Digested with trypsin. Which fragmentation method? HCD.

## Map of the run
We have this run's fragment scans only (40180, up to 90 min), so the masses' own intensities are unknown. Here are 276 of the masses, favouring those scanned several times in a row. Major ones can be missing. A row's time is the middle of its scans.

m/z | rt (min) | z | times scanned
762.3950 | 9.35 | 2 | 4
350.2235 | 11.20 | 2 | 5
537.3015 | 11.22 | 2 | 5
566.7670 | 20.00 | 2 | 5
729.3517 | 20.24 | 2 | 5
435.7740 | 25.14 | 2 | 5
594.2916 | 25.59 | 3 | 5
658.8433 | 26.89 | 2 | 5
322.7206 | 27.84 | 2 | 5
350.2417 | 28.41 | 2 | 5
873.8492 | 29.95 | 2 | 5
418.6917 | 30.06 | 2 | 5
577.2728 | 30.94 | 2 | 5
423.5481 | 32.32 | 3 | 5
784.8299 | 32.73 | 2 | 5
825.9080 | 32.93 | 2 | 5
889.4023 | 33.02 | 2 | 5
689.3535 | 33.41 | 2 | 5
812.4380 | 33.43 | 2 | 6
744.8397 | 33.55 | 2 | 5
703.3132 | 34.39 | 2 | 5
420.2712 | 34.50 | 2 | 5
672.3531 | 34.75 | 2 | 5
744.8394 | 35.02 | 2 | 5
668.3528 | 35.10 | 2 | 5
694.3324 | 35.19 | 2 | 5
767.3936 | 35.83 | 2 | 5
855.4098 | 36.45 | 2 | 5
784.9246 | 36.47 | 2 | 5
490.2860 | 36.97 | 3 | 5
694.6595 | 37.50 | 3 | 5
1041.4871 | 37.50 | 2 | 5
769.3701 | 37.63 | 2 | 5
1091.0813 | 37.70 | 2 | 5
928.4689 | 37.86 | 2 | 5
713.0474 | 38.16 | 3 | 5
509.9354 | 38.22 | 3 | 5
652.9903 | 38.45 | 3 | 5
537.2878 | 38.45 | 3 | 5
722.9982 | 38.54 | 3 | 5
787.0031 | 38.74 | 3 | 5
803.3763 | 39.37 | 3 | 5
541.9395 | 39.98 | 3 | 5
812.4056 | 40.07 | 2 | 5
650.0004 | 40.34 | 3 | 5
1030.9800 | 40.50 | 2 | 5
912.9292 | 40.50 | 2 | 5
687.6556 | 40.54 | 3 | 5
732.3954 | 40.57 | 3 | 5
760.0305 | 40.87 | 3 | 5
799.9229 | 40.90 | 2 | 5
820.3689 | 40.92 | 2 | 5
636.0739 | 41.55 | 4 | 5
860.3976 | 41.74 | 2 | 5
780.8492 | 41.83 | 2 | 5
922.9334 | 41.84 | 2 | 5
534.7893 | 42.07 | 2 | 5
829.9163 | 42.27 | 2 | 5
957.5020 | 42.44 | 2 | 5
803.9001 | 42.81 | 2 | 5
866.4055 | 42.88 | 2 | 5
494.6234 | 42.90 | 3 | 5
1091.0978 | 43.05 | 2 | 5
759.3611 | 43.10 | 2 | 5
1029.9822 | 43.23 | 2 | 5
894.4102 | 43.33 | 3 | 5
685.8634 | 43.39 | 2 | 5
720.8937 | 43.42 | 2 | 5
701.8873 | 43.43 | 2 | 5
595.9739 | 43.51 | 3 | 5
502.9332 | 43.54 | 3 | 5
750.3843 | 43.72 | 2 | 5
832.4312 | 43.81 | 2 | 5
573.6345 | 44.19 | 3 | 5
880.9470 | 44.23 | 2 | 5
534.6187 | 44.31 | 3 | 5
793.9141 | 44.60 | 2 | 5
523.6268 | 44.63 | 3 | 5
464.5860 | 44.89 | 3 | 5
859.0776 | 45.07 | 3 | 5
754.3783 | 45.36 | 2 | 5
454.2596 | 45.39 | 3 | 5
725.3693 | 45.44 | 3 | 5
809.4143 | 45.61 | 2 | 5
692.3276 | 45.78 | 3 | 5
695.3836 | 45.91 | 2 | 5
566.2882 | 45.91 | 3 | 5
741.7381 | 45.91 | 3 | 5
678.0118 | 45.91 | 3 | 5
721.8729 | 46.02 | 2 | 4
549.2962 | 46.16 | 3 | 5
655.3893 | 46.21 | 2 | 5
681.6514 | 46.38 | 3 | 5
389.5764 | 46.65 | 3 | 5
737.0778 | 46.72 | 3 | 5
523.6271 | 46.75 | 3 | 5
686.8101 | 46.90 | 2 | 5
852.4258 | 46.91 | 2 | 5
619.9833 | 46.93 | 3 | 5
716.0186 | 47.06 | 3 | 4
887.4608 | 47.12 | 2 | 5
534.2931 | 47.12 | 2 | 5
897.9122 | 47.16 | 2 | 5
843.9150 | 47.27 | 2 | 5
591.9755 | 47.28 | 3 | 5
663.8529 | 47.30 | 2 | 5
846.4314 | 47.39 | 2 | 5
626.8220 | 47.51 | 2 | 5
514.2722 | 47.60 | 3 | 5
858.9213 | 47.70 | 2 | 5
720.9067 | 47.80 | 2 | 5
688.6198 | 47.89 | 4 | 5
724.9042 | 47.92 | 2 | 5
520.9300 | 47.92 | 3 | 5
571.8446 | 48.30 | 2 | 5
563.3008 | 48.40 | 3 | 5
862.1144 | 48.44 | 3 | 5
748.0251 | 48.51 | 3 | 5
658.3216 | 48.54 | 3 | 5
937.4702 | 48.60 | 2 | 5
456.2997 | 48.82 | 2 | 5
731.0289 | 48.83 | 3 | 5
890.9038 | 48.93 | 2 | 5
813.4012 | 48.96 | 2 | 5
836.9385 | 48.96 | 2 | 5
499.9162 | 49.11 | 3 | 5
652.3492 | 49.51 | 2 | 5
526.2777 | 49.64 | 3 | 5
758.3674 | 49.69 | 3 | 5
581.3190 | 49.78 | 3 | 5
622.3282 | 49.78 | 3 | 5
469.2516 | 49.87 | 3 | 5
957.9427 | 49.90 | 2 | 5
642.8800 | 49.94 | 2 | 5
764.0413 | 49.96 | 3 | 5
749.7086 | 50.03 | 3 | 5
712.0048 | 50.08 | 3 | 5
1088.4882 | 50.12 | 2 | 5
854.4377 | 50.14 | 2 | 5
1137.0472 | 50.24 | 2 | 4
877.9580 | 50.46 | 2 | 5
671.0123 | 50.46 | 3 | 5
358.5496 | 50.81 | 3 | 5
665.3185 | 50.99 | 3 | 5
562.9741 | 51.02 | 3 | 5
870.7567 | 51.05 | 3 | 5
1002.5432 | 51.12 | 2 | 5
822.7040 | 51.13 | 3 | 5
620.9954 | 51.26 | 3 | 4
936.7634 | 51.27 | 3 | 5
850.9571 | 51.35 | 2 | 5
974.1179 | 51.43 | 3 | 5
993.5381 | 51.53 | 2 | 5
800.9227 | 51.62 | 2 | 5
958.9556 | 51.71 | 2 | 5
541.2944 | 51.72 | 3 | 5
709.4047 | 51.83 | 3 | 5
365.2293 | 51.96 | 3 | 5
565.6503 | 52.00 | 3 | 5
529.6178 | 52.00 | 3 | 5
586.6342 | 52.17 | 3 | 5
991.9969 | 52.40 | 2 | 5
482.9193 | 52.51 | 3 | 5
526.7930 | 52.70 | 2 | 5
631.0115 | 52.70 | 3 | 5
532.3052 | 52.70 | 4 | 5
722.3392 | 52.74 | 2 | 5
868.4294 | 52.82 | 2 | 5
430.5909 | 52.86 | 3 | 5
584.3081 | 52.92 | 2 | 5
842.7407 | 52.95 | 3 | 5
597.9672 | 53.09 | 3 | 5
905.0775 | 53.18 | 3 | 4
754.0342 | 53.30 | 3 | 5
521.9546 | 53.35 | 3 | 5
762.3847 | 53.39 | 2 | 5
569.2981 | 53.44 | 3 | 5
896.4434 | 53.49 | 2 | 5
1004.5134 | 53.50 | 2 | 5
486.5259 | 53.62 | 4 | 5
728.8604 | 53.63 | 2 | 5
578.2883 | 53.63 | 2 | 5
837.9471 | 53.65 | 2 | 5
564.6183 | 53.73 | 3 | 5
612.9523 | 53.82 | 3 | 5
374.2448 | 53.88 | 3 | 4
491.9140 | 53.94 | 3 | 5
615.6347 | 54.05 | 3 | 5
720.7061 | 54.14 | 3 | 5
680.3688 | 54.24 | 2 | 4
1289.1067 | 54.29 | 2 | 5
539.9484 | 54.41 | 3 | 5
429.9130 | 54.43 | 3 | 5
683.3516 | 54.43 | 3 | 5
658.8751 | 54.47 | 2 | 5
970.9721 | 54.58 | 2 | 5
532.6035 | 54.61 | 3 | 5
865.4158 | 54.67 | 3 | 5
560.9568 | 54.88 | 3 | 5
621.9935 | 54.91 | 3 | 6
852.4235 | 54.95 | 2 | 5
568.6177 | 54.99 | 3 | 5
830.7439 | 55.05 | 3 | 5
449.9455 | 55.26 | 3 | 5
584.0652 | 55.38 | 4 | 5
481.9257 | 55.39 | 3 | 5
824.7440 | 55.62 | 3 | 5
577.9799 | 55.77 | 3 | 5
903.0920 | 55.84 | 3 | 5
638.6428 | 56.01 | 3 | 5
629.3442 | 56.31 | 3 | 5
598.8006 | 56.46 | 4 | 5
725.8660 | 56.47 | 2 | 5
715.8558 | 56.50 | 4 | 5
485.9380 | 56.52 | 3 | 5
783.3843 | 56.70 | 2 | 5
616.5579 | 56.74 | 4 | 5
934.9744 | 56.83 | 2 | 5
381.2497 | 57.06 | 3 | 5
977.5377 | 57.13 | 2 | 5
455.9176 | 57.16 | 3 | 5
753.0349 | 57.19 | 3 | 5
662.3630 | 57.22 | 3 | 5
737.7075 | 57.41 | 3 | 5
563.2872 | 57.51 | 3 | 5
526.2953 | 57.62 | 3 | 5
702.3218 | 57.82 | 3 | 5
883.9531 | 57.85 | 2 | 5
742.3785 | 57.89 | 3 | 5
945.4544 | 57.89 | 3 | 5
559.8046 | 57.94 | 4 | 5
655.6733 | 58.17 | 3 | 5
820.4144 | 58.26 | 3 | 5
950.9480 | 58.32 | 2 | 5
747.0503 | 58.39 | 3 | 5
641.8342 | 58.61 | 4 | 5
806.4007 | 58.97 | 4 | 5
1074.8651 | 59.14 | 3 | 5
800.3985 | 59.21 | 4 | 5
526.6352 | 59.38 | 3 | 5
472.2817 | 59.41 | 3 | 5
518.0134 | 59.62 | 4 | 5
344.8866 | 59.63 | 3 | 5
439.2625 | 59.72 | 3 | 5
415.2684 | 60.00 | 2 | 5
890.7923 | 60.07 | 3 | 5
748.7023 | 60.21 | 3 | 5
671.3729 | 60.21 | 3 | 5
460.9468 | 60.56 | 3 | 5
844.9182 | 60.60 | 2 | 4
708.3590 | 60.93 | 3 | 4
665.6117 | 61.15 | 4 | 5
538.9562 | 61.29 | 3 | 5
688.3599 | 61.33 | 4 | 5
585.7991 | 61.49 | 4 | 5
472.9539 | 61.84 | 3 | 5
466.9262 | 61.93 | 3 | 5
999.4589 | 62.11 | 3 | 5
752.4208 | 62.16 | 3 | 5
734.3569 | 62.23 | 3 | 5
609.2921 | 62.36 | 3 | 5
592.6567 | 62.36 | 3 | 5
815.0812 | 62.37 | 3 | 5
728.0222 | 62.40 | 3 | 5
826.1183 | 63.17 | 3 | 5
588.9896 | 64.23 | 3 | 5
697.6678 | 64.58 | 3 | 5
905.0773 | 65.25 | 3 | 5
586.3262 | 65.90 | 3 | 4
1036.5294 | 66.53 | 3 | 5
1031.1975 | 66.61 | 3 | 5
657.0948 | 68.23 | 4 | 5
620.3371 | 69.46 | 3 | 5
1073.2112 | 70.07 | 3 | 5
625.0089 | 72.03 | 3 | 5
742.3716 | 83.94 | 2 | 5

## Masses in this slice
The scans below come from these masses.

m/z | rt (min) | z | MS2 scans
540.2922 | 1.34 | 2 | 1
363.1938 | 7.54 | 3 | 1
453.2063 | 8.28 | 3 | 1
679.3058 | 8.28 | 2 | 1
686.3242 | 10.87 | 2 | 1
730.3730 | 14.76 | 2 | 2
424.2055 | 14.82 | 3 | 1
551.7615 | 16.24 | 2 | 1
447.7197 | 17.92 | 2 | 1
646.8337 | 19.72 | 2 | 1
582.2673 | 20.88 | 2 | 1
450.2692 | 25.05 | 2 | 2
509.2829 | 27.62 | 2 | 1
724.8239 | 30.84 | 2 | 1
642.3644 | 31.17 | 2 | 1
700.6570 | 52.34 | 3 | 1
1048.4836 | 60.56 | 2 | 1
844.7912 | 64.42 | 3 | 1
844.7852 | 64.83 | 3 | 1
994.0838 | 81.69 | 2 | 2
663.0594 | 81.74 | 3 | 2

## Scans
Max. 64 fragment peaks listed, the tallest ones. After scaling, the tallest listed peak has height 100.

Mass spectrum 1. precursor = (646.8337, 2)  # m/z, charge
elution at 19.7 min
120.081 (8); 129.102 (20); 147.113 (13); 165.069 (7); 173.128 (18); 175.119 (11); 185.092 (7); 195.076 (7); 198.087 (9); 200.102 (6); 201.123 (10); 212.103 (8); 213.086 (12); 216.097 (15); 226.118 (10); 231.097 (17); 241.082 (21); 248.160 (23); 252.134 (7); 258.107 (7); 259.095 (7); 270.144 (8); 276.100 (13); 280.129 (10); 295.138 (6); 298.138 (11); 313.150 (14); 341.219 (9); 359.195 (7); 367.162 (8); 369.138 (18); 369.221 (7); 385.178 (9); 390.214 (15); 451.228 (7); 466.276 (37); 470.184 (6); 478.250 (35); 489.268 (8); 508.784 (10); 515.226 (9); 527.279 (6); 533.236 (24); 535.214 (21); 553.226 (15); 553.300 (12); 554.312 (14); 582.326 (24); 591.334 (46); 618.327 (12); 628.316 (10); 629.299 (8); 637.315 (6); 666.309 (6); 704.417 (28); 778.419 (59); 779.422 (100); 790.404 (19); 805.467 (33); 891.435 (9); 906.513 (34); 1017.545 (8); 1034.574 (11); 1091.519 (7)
Peak identities: y(1)-18 129.102, y(1) 147.113, a(2) 231.097, b(2)-18 241.082, y(2) 248.160, b(2) 259.095, y(3)-18 359.195, b(3)-18 369.138, b(4)-18 470.184, y(4) 478.250, y(9)-18^2 508.784, y(5) 591.334, y(6) 704.417, y(7) 805.467, y(8) 906.513, y(9)-17 1017.545, y(9) 1034.574
Peptide: EEQTTIITETK, very strong, 99%

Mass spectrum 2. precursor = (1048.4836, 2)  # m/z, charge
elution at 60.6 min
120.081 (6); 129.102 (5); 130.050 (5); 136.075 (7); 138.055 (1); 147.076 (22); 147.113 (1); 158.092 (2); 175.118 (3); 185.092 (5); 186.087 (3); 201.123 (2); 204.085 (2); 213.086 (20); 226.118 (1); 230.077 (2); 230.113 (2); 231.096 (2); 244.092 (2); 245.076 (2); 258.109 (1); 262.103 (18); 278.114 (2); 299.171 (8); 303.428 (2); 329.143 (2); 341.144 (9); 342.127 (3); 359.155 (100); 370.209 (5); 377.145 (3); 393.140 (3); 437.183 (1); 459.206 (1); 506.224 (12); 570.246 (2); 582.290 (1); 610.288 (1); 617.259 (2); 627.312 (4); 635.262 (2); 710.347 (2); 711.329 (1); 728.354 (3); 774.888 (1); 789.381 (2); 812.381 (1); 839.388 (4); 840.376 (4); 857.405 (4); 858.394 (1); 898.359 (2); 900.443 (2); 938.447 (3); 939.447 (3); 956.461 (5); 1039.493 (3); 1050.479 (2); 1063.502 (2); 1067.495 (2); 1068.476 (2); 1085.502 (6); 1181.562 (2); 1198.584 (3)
Peak identities: F immonium 120.081, y(1)-17 130.050, Y immonium 136.075, y(1) 147.076, a(2) 158.092, internal PD-28 185.092, b(2) 186.087, internal PD 213.086, internal ND 230.077, internal QE-28 230.113, internal ET 231.096, y(2)-18 244.092, y(2)-17 245.076, internal QE 258.109, y(2) 262.103, internal YN 278.114, b(3) 299.171, internal AQE 329.143, y(3)-18 341.144, y(3)-17 342.127, y(3) 359.155, b(4) 370.209, internal NDF 377.145, internal YND 393.140, internal ETEV 459.206, y(4) 506.224, b(6)-17 610.288, b(6) 627.312, b(7)-18 710.347, b(7)-17 711.329, b(7) 728.354, b(8)-18 839.388, b(8)-17 840.376, b(8) 857.405, y(7) 898.359, b(9)-18 938.447, b(9)-17 939.447, b(9) 956.461, b(10)-18 1067.495, b(10)-17 1068.476, b(10) 1085.502, b(11)-17 1181.562, b(11) 1198.584
Peptide: NALAQETEVELYNDFPDQ, strong, 90%

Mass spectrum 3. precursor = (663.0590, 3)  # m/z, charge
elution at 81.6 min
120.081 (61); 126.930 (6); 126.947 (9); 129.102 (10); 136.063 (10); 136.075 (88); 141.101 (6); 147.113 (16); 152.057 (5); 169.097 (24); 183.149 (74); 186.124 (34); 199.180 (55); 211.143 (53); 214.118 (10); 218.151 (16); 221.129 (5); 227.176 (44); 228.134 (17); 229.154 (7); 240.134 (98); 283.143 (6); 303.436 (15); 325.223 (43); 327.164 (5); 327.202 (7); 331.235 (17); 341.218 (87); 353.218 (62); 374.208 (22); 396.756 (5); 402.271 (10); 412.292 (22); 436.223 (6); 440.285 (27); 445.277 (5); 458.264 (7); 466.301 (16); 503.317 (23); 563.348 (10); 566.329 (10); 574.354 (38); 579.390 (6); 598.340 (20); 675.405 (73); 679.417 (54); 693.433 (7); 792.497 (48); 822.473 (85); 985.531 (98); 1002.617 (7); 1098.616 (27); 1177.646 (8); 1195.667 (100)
Peak identities: F immonium 120.081, y(1)-18 129.102, Y immonium 136.075, internal PA-28 141.101, y(1) 147.113, internal PA 169.097, internal LP-28 183.149, internal NV-28 186.124, a(2) 199.180, internal LP 211.143, internal NV 214.118, y(2) 218.151, b(2) 227.176, internal LN 228.134, internal PAA 240.134, internal LNV 327.202, y(3) 331.235, b(3) 341.218, internal PAAL 353.218, internal PLY 374.208, y(4) 402.271, a(4) 412.292, b(4) 440.285, y(5) 503.317, y(6) 574.354, y(11)^2 598.340, y(7) 675.405, b(7) 679.417, b(8) 792.497, y(8) 822.473, y(9) 985.531, y(10) 1098.616, y(11)-18 1177.646, y(11) 1195.667
Peptide: ILNVPAALPLYFTATALAK, very strong, 99%

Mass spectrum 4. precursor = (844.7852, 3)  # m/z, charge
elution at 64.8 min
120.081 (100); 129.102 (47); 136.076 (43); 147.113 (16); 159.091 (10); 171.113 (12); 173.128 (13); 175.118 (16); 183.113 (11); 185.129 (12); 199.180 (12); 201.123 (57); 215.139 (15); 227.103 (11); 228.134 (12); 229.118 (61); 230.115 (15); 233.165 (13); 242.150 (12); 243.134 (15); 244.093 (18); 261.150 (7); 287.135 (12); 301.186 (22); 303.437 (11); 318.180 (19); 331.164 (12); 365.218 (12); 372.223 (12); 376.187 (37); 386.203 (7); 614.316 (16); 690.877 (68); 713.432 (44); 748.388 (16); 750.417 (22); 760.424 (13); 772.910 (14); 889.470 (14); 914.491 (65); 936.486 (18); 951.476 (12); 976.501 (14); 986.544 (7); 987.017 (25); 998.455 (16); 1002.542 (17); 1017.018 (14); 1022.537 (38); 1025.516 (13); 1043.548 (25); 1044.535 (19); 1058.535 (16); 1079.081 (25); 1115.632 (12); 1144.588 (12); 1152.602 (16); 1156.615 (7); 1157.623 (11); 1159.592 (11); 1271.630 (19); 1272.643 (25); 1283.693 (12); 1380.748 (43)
Peak identities: F immonium 120.081, Y immonium 136.076, y(1) 175.118, internal LA 185.129, a(2) 201.123, internal LT 215.139, internal QV 228.134, b(2) 229.118, internal TQ 230.115, internal QL 242.150, y(3)-17 372.223, b(3) 376.187, y(12)^2 690.877, y(6) 713.432, y(16)^2 936.486, y(17)^2 987.017, y(18)^2 1022.537, y(9) 1058.535, y(19)^2 1079.081, b(10) 1152.602, y(11) 1283.693, y(12) 1380.748
Peptide: DLFLATTQVYPPKTEDPVQLTR, strong, 90%

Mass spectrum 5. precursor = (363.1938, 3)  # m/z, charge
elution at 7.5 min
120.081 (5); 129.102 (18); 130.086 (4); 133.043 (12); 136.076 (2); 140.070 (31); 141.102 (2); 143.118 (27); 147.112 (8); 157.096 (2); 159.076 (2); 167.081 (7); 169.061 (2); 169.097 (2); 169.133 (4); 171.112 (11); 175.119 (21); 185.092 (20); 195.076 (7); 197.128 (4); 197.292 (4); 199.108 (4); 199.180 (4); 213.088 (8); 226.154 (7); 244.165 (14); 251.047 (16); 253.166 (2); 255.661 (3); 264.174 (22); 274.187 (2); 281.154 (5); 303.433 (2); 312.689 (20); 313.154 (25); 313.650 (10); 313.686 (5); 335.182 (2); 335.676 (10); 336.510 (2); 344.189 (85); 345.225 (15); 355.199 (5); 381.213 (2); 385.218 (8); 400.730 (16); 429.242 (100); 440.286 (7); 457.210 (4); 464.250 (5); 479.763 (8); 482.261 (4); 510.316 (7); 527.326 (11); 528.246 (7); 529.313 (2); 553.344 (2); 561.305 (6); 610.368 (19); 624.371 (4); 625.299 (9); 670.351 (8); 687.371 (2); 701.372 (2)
Peak identities: C(cam) immonium 133.043, internal GI-28 143.118, internal TG 159.076, internal PV-28 169.133, internal GI 171.112, y(1) 175.119, internal PV 197.128, b(2)-18 213.088, y(4)-17^2 255.661, y(4)^2 264.174, y(5)-17^2 335.676, y(5)^2 344.189, y(6)^2 400.730, y(7)^2 429.242, y(8)^2 479.763, y(4)-17 510.316, y(5)-17 670.351, y(5) 687.371
Peptide: ETGIC[+57.0215]PVRR, very strong, 99%

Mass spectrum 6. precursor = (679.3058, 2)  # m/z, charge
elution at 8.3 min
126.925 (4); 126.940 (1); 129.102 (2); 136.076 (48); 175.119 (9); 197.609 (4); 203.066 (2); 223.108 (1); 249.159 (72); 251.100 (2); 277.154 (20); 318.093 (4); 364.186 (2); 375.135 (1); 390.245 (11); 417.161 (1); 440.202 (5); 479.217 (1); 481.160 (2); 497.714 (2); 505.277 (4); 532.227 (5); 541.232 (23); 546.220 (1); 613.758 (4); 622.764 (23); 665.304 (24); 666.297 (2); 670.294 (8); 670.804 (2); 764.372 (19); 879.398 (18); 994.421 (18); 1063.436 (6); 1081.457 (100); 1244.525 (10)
Peak identities: Y immonium 136.076, y(1) 175.119, internal SD 203.066, a(2) 249.159, b(2) 277.154, internal SDD 318.093, b(3) 364.186, internal DVC[+57.0215] 375.135, y(3) 390.245, internal SDDV 417.161, y(7)^2 440.202, b(4) 479.217, internal YSDD 481.160, y(8)^2 497.714, y(4) 505.277, y(9)-18^2 532.227, y(9)^2 541.232, y(10)-18^2 613.758, y(10)^2 622.764, y(5) 665.304, p-18^2 670.294, y(6) 764.372, y(7) 879.398, y(8) 994.421, y(9)-18 1063.436, y(9) 1081.457, y(10) 1244.525
Peptide: LYSDDVC[+57.0215]DSKR, very strong, 99%

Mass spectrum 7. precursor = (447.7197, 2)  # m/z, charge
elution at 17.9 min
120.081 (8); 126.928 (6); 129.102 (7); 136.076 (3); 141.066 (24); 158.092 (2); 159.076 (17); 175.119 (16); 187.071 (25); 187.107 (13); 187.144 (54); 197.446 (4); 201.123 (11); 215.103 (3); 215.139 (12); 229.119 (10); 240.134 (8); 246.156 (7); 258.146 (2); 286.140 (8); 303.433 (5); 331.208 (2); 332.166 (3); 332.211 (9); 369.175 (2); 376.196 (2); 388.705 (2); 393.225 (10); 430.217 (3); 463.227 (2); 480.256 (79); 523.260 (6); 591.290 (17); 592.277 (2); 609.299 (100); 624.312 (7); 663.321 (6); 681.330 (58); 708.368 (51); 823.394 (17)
Peak identities: F immonium 120.081, y(1)-17 158.092, a(2) 159.076, y(1) 175.119, b(2) 187.071, internal DV-28 187.107, internal VE-28 201.123, internal DV 215.103, internal VE 229.119, y(2) 246.156, a(3) 258.146, b(3) 286.140, y(3)-17 376.196, y(3) 393.225, y(4)-17 463.227, y(4) 480.256, y(5)-18 591.290, y(5)-17 592.277, y(5) 609.299, y(6) 708.368, y(7) 823.394
Peptide: ADVESFAR, very strong, 99%

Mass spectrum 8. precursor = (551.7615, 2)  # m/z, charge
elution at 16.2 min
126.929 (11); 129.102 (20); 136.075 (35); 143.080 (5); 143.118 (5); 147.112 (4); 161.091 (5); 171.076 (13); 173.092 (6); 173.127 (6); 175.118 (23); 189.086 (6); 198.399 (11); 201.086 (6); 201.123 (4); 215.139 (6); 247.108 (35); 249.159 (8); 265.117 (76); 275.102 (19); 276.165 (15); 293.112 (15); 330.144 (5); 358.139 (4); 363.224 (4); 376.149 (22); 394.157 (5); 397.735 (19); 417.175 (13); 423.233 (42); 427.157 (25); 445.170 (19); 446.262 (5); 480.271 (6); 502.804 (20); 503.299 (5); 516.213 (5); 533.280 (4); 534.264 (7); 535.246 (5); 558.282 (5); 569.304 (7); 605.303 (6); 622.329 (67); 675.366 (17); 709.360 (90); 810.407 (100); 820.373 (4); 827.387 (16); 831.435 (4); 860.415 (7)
Peak identities: Y immonium 136.075, internal TS-28 161.091, internal TS-18 171.076, y(1) 175.118, internal TS 189.086, a(2) 265.117, b(2)-18 275.102, y(2) 276.165, b(2) 293.112, b(3)-18 376.149, b(3) 394.157, y(3) 423.233, y(4)-18 533.280, y(4)-17 534.264, y(5)-17 605.303, y(5) 622.329, y(6) 709.360, y(7) 810.407
Peptide: EYTSAQFTR, very strong, 99%

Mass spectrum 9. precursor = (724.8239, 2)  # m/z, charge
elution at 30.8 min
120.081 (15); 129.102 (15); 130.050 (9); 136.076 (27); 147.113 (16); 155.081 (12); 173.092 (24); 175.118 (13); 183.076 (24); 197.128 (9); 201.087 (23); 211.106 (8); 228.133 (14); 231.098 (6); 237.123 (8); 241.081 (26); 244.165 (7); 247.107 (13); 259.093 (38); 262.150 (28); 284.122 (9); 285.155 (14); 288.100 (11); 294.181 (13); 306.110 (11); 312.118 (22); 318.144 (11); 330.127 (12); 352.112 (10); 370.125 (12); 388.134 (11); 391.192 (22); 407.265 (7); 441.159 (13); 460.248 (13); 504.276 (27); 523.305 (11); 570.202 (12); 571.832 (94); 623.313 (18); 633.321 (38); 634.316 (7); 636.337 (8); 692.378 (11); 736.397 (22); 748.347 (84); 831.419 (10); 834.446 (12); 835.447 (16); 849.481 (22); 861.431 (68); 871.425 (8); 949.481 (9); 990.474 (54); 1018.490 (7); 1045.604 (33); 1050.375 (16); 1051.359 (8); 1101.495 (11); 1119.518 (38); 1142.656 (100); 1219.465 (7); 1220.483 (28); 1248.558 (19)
Peak identities: a(2) 173.092, y(1) 175.118, b(2)-18 183.076, b(2) 201.087, internal EE-28 231.098, internal EE-18 241.081, internal EE 259.093, y(2) 262.150, b(3)-18 312.118, b(3) 330.127, internal EEE-18 370.125, internal EEE 388.134, y(3) 391.192, b(4)-18 441.159, y(4) 504.276, b(5)-18 570.202, y(5) 633.321, y(6) 748.347, y(7) 861.431, y(8) 990.474, y(9)-18 1101.495, y(9) 1119.518, y(10) 1248.558
Peptide: EAEEELDELESR, very strong, 99%

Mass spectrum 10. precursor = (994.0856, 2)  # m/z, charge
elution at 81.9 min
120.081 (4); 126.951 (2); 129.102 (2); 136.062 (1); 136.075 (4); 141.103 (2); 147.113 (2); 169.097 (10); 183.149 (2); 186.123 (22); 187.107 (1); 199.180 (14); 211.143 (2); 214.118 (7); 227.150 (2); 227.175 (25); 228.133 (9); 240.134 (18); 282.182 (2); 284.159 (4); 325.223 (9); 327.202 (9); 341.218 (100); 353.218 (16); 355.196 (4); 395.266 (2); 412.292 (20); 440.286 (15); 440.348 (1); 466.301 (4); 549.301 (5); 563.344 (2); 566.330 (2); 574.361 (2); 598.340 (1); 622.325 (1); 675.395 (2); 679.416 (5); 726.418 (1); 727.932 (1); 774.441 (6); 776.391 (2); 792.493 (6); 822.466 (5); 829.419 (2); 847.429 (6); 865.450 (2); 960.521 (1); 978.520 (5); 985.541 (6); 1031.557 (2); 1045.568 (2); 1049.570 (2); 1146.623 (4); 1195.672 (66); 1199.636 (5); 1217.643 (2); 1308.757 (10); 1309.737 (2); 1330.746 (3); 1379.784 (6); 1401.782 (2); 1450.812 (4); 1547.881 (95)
The same neutral mass as scan 3, at another charge and at about the same time. The peaks in common include that scan's b(8), y(1), y(6), y(7), y(8), y(9), y(11) and y(11)^2.
Peak identities: F immonium 120.081, y(1)-18 129.102, Y immonium 136.075, internal PA-28 141.103, y(1) 147.113, internal PA 169.097, internal LP-28 183.149, internal NV-28 186.123, a(2) 199.180, internal LP 211.143, internal NV 214.118, b(2) 227.175, internal LN 228.133, internal PAA 240.134, internal ALP 282.182, internal LNV 327.202, b(3) 341.218, internal PAAL 353.218, internal ALPL 395.266, a(4) 412.292, b(4) 440.286, y(6) 574.361, y(11)^2 598.340, internal PLYFT 622.325, y(7) 675.395, b(7) 679.416, y(15)^2 774.441, b(8) 792.493, y(8) 822.466, y(9) 985.541, y(11) 1195.672, y(12) 1308.757, y(13) 1379.784, y(14) 1450.812, y(15) 1547.881
Peptide: ILNVPAALPLYFTATALAK, very strong, 99%

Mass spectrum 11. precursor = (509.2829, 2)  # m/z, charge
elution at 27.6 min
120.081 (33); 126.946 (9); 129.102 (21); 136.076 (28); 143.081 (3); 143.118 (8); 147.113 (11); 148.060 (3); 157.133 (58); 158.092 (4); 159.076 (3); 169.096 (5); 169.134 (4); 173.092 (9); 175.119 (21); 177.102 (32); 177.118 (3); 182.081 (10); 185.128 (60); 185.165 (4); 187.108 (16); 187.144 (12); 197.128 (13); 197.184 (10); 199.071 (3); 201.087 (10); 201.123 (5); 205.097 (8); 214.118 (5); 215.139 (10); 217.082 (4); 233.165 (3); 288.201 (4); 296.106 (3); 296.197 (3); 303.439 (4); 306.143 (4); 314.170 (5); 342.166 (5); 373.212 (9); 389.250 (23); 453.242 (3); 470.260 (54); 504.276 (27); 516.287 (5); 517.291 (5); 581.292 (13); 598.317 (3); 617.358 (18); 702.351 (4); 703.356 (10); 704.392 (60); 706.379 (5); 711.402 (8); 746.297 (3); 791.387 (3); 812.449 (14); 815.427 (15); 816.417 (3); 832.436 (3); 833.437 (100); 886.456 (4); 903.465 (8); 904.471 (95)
Peak identities: a(2) 157.133, y(1)-17 158.092, internal AE-28 173.092, y(1) 175.119, b(2) 185.128, internal TL-28 187.144, internal TL-18 197.128, internal ES-18 199.071, internal AE 201.087, internal SL 201.123, internal TL 215.139, internal ES 217.082, y(2) 288.201, b(3) 314.170, y(3) 389.250, y(4) 504.276, y(5) 617.358, y(6) 704.392, y(7)-18 815.427, y(7) 833.437, y(8)-18 886.456, y(8) 904.471
Peptide: IAESLDTLR, very strong, 99%

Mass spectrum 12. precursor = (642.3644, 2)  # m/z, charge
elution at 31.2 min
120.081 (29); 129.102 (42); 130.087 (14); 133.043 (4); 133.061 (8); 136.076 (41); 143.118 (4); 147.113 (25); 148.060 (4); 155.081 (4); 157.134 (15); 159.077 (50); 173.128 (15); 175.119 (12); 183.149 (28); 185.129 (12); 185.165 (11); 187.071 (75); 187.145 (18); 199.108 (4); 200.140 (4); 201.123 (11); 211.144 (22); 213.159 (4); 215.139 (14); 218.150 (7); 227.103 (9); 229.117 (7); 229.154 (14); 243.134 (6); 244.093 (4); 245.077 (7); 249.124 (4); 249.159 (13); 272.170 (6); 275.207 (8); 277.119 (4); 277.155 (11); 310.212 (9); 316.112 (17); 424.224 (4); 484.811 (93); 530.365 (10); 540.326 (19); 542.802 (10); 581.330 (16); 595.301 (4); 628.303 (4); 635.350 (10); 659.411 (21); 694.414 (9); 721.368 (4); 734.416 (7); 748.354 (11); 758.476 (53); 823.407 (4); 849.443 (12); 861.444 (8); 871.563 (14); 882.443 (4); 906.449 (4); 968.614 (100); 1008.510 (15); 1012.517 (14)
Peak identities: y(1)-18 129.102, y(1)-17 130.087, y(1) 147.113, internal AL-28 157.134, a(2) 159.077, internal PI-28 183.149, internal AL 185.129, internal IV-28 185.165, b(2) 187.071, internal EP-28 199.108, internal VE-28 201.123, internal PI 211.144, internal IV 213.159, internal EP 227.103, internal VE 229.117, y(2) 275.207, internal PIV 310.212, b(3) 316.112, y(9)^2 484.811, y(5) 530.365, y(10)-18^2 540.326, internal PIVEAA 581.330, y(6) 659.411, y(7) 758.476, y(8) 871.563, y(9) 968.614
Peptide: DAEPIVEAALKK, very strong, 99%

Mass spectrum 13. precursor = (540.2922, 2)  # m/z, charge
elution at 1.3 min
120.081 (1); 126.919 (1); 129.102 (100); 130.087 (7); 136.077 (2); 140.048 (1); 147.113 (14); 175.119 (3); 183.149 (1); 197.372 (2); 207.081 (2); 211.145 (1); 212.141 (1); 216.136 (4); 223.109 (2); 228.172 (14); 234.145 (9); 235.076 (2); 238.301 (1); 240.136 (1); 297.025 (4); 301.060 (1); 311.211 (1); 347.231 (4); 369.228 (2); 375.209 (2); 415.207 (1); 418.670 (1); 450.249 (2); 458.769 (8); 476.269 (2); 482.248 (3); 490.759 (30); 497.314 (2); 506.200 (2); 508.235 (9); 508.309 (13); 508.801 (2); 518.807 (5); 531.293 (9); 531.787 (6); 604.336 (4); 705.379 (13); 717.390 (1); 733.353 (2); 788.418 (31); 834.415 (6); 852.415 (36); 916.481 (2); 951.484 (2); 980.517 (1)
Peak identities: y(1)-18 129.102, y(1)-17 130.087, y(1) 147.113, b(2)-17 211.145, y(2)-18 216.136, b(2) 228.172, y(2) 234.145, b(3)-64 311.211, y(3) 347.231, b(3) 375.209, b(7)-17^2 415.207, y(4) 476.269, y(8)-17^2 482.248, y(8)^2 490.759, p-18^2 531.293, p-17^2 531.787, y(5) 604.336, y(6) 705.379, b(6) 733.353, y(7)-64 788.418, y(7)-18 834.415, y(7) 852.415, y(8) 980.517
Peptide: VKM[+15.9949]TQELSK, very strong, 99%

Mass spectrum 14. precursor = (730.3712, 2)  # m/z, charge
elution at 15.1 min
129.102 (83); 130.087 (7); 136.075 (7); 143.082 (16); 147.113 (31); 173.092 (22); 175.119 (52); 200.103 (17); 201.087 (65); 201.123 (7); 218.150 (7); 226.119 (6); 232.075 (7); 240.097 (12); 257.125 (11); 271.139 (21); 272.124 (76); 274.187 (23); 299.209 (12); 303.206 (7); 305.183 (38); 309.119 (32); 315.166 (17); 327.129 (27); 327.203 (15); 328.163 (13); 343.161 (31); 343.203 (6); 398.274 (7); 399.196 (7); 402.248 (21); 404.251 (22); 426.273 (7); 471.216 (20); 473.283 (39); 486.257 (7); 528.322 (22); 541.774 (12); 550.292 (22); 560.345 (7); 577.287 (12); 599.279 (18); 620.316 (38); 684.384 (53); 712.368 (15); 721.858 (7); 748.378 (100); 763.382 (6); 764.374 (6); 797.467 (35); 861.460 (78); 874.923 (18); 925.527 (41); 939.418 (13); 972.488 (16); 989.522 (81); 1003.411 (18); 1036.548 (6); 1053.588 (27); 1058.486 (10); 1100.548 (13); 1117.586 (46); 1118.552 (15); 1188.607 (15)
Peak identities: internal AA 143.082, a(2) 173.092, y(1) 175.119, internal AQ 200.103, b(2) 201.087, internal QQ 257.125, internal AAQ 271.139, b(3) 272.124, y(2) 274.187, a(4) 315.166, internal AQQ 328.163, b(4) 343.161, internal AAQQ 399.196, y(3) 402.248, b(5) 471.216, y(4) 473.283, b(6) 599.279, y(5) 620.316, b(7) 712.368, p-17^2 721.858, y(6) 748.378, y(7)-64 797.467, y(7) 861.460, y(8)-64 925.527, y(8)-17 972.488, y(8) 989.522, b(10) 1058.486, y(9)-17 1100.548, y(9) 1117.586, y(10) 1188.607
Peptide: AEAAQQIQM[+15.9949]AQVR, very strong, 99%

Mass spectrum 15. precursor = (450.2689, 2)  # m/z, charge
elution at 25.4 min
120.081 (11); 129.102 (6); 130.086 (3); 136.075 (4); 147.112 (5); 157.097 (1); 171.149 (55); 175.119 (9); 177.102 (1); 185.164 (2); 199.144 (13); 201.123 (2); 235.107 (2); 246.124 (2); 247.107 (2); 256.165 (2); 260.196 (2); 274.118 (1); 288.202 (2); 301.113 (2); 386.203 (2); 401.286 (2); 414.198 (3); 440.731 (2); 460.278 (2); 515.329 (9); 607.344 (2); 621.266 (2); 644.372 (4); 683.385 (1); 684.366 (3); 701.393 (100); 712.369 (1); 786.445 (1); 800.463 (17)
Peak identities: internal VG-28 129.102, internal VG 157.097, a(2) 171.149, y(1) 175.119, b(2) 199.144, b(3) 256.165, y(2) 288.202, internal GEN 301.113, y(3) 401.286, internal GENL 414.198, y(4) 515.329, y(5) 644.372, y(6)-18 683.385, y(6)-17 684.366, y(6) 701.393, y(7) 800.463
Peptide: VVGENLIR, very strong, 99%

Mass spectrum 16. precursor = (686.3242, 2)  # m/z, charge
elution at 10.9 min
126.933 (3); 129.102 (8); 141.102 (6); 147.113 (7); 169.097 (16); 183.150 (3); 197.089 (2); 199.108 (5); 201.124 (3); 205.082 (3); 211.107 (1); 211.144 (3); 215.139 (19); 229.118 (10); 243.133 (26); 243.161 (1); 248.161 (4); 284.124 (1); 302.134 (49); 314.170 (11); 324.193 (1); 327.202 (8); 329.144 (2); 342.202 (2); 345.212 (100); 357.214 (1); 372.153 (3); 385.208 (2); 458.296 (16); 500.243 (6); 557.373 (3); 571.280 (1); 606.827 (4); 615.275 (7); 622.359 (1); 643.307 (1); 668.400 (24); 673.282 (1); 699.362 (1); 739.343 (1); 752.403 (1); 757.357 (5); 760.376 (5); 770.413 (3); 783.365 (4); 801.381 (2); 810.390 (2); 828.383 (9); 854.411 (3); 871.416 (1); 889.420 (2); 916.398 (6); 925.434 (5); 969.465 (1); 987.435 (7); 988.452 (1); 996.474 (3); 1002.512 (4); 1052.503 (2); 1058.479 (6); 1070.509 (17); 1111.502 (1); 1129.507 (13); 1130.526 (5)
Peak identities: y(2) 205.082, a(2) 215.139, b(2) 243.133, y(3)-18 284.124, y(3) 302.134, b(3) 314.170, internal AAAD 329.144, a(4) 357.214, b(4) 385.208, b(6) 571.280, y(8) 673.282, b(7) 699.362, b(8)-18 752.403, b(8) 770.413, y(9)-18 783.365, y(9) 801.381, b(9)-17 810.390, y(10) 916.398, y(11) 987.435, b(12)-18 1052.503, y(12) 1058.479, b(12) 1070.509, y(13)-18 1111.502, y(13) 1129.507
Peptide: LEAAADKAGGGEPAD, very strong, 99%

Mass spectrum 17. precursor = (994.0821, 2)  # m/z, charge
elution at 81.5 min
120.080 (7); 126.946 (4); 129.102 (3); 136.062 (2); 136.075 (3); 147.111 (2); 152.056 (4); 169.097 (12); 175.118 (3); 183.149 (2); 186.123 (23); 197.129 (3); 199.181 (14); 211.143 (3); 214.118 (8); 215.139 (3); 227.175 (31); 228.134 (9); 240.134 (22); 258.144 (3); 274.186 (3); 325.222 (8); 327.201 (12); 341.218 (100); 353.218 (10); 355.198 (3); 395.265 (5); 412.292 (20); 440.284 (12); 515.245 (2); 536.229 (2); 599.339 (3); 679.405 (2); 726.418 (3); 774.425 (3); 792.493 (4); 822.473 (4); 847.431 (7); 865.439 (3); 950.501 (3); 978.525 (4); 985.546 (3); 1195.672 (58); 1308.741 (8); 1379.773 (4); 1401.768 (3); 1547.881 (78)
The same neutral mass as scan 3, in a different charge state and at about the same time. Shared peaks include scan 3's b(3), b(4), b(7), b(8), y(1), y(8), y(9) and y(11).
Peak identities: F immonium 120.080, y(1)-18 129.102, Y immonium 136.075, y(1) 147.111, internal PA 169.097, internal LP-28 183.149, internal NV-28 186.123, internal VP 197.129, a(2) 199.181, internal LP 211.143, internal NV 214.118, b(2) 227.175, internal LN 228.134, internal PAA 240.134, internal LNV 327.201, b(3) 341.218, internal PAAL 353.218, internal ALPL 395.265, a(4) 412.292, b(4) 440.284, b(7) 679.405, b(8) 792.493, y(8) 822.473, y(9) 985.546, y(11) 1195.672, y(12) 1308.741, y(13) 1379.773, y(15) 1547.881
Peptide: ILNVPAALPLYFTATALAK, very strong, 99%

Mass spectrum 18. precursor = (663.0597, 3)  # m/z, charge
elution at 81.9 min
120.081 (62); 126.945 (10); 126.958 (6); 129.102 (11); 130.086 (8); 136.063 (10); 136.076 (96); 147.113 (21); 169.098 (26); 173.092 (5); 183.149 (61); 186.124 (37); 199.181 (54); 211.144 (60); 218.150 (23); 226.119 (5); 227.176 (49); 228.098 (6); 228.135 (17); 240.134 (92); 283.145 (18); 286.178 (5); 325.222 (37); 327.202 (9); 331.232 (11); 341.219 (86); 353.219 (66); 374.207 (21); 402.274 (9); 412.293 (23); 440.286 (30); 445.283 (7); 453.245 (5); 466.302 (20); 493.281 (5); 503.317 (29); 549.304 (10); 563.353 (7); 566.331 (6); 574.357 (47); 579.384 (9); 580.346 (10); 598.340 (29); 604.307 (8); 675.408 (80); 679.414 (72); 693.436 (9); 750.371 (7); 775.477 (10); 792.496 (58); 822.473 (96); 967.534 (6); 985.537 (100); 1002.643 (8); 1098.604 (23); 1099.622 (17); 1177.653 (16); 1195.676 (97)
Same neutral mass as scan 10, in a different charge state and at about the same time. The peaks in common include scan 10's b(8), y(1), y(6), y(7), y(8), y(9), y(11) and y(11)^2.
Peak identities: F immonium 120.081, y(1)-18 129.102, y(1)-17 130.086, Y immonium 136.076, y(1) 147.113, internal PA 169.098, internal TA 173.092, internal LP-28 183.149, a(2) 199.181, internal LP 211.144, y(2) 218.150, b(2) 227.176, internal LN 228.135, internal PAA 240.134, internal TAL 286.178, internal LNV 327.202, y(3) 331.232, b(3) 341.219, internal PAAL 353.219, internal PLY 374.207, y(4) 402.274, a(4) 412.293, b(4) 440.286, y(5) 503.317, internal PAALPL 563.353, y(6) 574.357, y(11)^2 598.340, y(7) 675.408, b(7) 679.414, b(8)-17 775.477, b(8) 792.496, y(8) 822.473, y(9)-18 967.534, y(9) 985.537, b(10) 1002.643, y(11)-18 1177.653, y(11) 1195.676
Peptide: ILNVPAALPLYFTATALAK, very strong, 99%

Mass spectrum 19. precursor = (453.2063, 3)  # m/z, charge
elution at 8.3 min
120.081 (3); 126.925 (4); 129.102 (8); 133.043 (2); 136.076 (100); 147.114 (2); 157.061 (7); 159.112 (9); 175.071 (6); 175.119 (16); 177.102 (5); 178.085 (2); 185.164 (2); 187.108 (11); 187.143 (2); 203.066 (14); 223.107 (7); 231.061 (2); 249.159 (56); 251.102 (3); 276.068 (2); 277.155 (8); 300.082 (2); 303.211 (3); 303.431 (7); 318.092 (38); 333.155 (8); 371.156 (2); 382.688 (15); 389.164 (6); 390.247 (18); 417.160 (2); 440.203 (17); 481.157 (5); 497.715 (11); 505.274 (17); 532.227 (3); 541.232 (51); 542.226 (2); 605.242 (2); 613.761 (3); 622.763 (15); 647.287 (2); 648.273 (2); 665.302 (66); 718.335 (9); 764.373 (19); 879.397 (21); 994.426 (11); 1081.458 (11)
The same neutral mass as scan 6, at another charge and at about the same time. Recurring here: scan 6's y(6), y(7), y(7)^2, y(8), y(8)^2, y(9), y(9)^2 and y(10)^2.
Peak identities: C(cam) immonium 133.043, Y immonium 136.076, internal SD-28 175.071, y(1) 175.119, internal SD 203.066, internal YS-28 223.107, internal DD 231.061, a(2) 249.159, internal YS 251.102, b(2) 277.155, internal SDD-18 300.082, y(2) 303.211, internal SDD 318.092, y(5)^2 333.155, y(6)^2 382.688, y(3) 390.247, internal SDDV 417.160, y(7)^2 440.203, internal YSDD 481.157, y(8)^2 497.715, y(4) 505.274, y(9)-18^2 532.227, y(9)^2 541.232, y(10)-18^2 613.761, y(10)^2 622.763, y(5)-18 647.287, y(5)-17 648.273, y(5) 665.302, y(6) 764.373, y(7) 879.397, y(8) 994.426, y(9) 1081.458
Peptide: LYSDDVC[+57.0215]DSKR, very strong, 99%

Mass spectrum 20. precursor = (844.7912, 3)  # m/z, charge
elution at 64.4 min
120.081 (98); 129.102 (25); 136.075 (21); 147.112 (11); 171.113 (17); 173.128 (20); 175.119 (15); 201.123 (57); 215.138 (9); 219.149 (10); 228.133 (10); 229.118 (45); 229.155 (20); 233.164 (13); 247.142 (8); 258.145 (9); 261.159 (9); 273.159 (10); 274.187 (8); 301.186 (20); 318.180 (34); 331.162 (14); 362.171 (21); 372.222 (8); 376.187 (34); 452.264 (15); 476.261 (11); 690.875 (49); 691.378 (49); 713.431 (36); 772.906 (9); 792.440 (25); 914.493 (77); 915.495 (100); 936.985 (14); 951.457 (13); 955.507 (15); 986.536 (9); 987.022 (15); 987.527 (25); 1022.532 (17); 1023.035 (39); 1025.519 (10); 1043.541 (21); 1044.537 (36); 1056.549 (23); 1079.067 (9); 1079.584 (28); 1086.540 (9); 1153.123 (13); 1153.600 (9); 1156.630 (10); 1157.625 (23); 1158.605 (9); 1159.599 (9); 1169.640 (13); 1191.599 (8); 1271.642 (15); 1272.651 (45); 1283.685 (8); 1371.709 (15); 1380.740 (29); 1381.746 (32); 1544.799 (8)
Same precursor as scan 4 and at about the same time. Shared peaks include scan 4's y(1), y(6), y(11), y(12), y(12)^2, y(17)^2, y(18)^2 and y(19)^2.
Peak identities: F immonium 120.081, Y immonium 136.075, y(1) 175.119, a(2) 201.123, b(2) 229.118, internal TTQ 331.162, y(3)-17 372.222, b(3) 376.187, y(12)^2 690.875, y(12)^2 isotope 691.378, y(6) 713.431, y(17)^2 987.022, y(17)^2 isotope 987.527, y(18)^2 1022.532, y(18)^2 isotope 1023.035, y(19)^2 1079.067, y(11) 1283.685, y(12) 1380.740, y(12) isotope 1381.746
Peptide: DLFLATTQVYPPKTEDPVQLTR, strong, 90%

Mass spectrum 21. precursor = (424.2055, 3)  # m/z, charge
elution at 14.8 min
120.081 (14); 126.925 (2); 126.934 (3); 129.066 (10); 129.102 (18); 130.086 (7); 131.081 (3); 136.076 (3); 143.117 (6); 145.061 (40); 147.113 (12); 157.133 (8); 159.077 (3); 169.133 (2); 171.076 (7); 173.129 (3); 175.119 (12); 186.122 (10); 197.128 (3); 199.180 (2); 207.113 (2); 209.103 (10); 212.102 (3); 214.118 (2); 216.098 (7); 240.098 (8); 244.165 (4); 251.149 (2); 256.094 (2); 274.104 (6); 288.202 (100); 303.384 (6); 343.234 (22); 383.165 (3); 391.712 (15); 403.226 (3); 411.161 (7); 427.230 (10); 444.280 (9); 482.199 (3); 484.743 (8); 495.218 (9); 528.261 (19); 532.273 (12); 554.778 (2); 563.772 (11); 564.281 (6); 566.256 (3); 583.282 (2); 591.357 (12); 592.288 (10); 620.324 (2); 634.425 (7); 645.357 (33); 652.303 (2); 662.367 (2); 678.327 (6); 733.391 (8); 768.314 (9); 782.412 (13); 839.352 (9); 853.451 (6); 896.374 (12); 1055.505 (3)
Peak identities: internal GA 129.066, internal AS-28 131.081, b(2) 145.061, internal AS 159.077, y(1) 175.119, internal AH 209.103, b(3) 216.098, internal HL 251.149, internal ASD-18 256.094, internal ASD 274.104, y(2) 288.202, y(6)^2 391.712, y(3) 403.226, internal SDAH 411.161, y(7)^2 427.230, y(8)^2 484.743, internal HLQ[+0.9840]D 495.218, y(9)^2 528.261, y(4) 532.273, y(10)-18^2 554.778, y(10)^2 563.772, y(11)-18^2 583.282, y(11)^2 592.288, y(5) 645.357, y(6) 782.412, y(7) 853.451, y(9) 1055.505
Peptide: SGASDAHLQ[+0.9840]DLR, very strong, 99%

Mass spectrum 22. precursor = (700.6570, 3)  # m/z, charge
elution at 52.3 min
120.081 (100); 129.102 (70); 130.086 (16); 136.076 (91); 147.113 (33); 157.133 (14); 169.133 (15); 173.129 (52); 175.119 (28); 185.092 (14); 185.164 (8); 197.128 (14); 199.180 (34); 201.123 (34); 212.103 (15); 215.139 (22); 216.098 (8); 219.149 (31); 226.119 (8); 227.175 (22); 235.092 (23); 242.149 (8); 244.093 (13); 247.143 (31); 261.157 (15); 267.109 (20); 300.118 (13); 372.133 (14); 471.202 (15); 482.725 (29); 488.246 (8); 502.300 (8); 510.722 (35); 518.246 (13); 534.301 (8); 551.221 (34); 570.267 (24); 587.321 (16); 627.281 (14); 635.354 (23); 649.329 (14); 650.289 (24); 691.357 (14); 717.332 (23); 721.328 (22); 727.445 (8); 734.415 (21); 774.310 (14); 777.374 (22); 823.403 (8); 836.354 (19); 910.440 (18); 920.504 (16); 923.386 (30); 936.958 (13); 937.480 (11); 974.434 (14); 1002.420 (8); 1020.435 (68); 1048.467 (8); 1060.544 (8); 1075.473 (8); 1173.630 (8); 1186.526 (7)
Peak identities: F immonium 120.081, Y immonium 136.076, a(2) 173.129, y(1) 175.119, internal PS 185.092, b(2) 201.123, internal PN 212.103, internal VF-28 219.149, internal VF 247.143, y(4)-18^2 267.109, internal PSD 300.118, internal PNC[+57.0215] 372.133, internal PNC[+57.0215]V 471.202, y(9)^2 510.722, y(4) 551.221, internal PNC[+57.0215]VV 570.267, y(5) 650.289, internal PNC[+57.0215]VVF 717.332, y(6) 721.328, y(7) 836.354, y(8) 923.386, y(9)-18 1002.420, y(9) 1020.435
Peptide: SIPNC[+57.0215]VVFYPSDAVSC[+57.0215]ER, strong, 90%

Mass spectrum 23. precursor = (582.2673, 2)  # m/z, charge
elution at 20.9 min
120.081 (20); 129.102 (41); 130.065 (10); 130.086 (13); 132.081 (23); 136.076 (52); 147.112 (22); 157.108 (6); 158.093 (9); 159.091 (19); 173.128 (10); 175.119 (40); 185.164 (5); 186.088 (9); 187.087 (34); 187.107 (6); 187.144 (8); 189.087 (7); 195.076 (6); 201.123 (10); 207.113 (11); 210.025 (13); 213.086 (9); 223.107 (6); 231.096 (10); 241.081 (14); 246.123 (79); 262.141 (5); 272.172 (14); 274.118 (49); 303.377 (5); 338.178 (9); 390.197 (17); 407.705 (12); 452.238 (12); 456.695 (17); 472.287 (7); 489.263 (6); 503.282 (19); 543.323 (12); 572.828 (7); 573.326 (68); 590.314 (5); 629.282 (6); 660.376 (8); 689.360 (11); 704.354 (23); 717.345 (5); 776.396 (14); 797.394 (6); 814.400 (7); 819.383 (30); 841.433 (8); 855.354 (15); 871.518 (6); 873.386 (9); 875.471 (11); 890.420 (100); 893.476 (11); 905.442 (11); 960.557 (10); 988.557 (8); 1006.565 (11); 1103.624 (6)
Peak identities: y(1)-18 129.102, y(1)-17 130.086, y(1) 147.112, W immonium 159.091, a(2) 246.123, y(2) 262.141, b(2) 274.118, y(4) 489.263, y(5) 590.314, y(6) 704.354, y(7) 819.383, y(8)-17 873.386, y(8) 890.420
Peptide: SWADNTNLDK, strong, 90%

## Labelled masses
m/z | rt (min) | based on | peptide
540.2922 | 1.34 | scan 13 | VKM[+15.9949]TQELSK
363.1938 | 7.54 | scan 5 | ETGIC[+57.0215]PVRR
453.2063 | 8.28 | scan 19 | LYSDDVC[+57.0215]DSKR
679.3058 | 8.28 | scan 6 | LYSDDVC[+57.0215]DSKR
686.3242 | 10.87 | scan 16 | LEAAADKAGGGEPAD
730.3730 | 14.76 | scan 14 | AEAAQQIQM[+15.9949]AQVR
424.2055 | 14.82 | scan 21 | SGASDAHLQ[+0.9840]DLR
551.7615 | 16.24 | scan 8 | EYTSAQFTR
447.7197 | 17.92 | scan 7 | ADVESFAR
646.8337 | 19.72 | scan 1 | EEQTTIITETK
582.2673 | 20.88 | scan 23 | SWADNTNLDK
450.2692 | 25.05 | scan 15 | VVGENLIR
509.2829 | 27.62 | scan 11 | IAESLDTLR
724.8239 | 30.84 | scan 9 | EAEEELDELESR
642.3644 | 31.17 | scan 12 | DAEPIVEAALKK
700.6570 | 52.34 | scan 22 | SIPNC[+57.0215]VVFYPSDAVSC[+57.0215]ER
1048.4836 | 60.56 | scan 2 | NALAQETEVELYNDFPDQ
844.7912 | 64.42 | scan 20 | DLFLATTQVYPPKTEDPVQLTR
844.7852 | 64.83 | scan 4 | DLFLATTQVYPPKTEDPVQLTR
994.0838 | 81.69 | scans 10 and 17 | ILNVPAALPLYFTATALAK
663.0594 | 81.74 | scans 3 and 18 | ILNVPAALPLYFTATALAK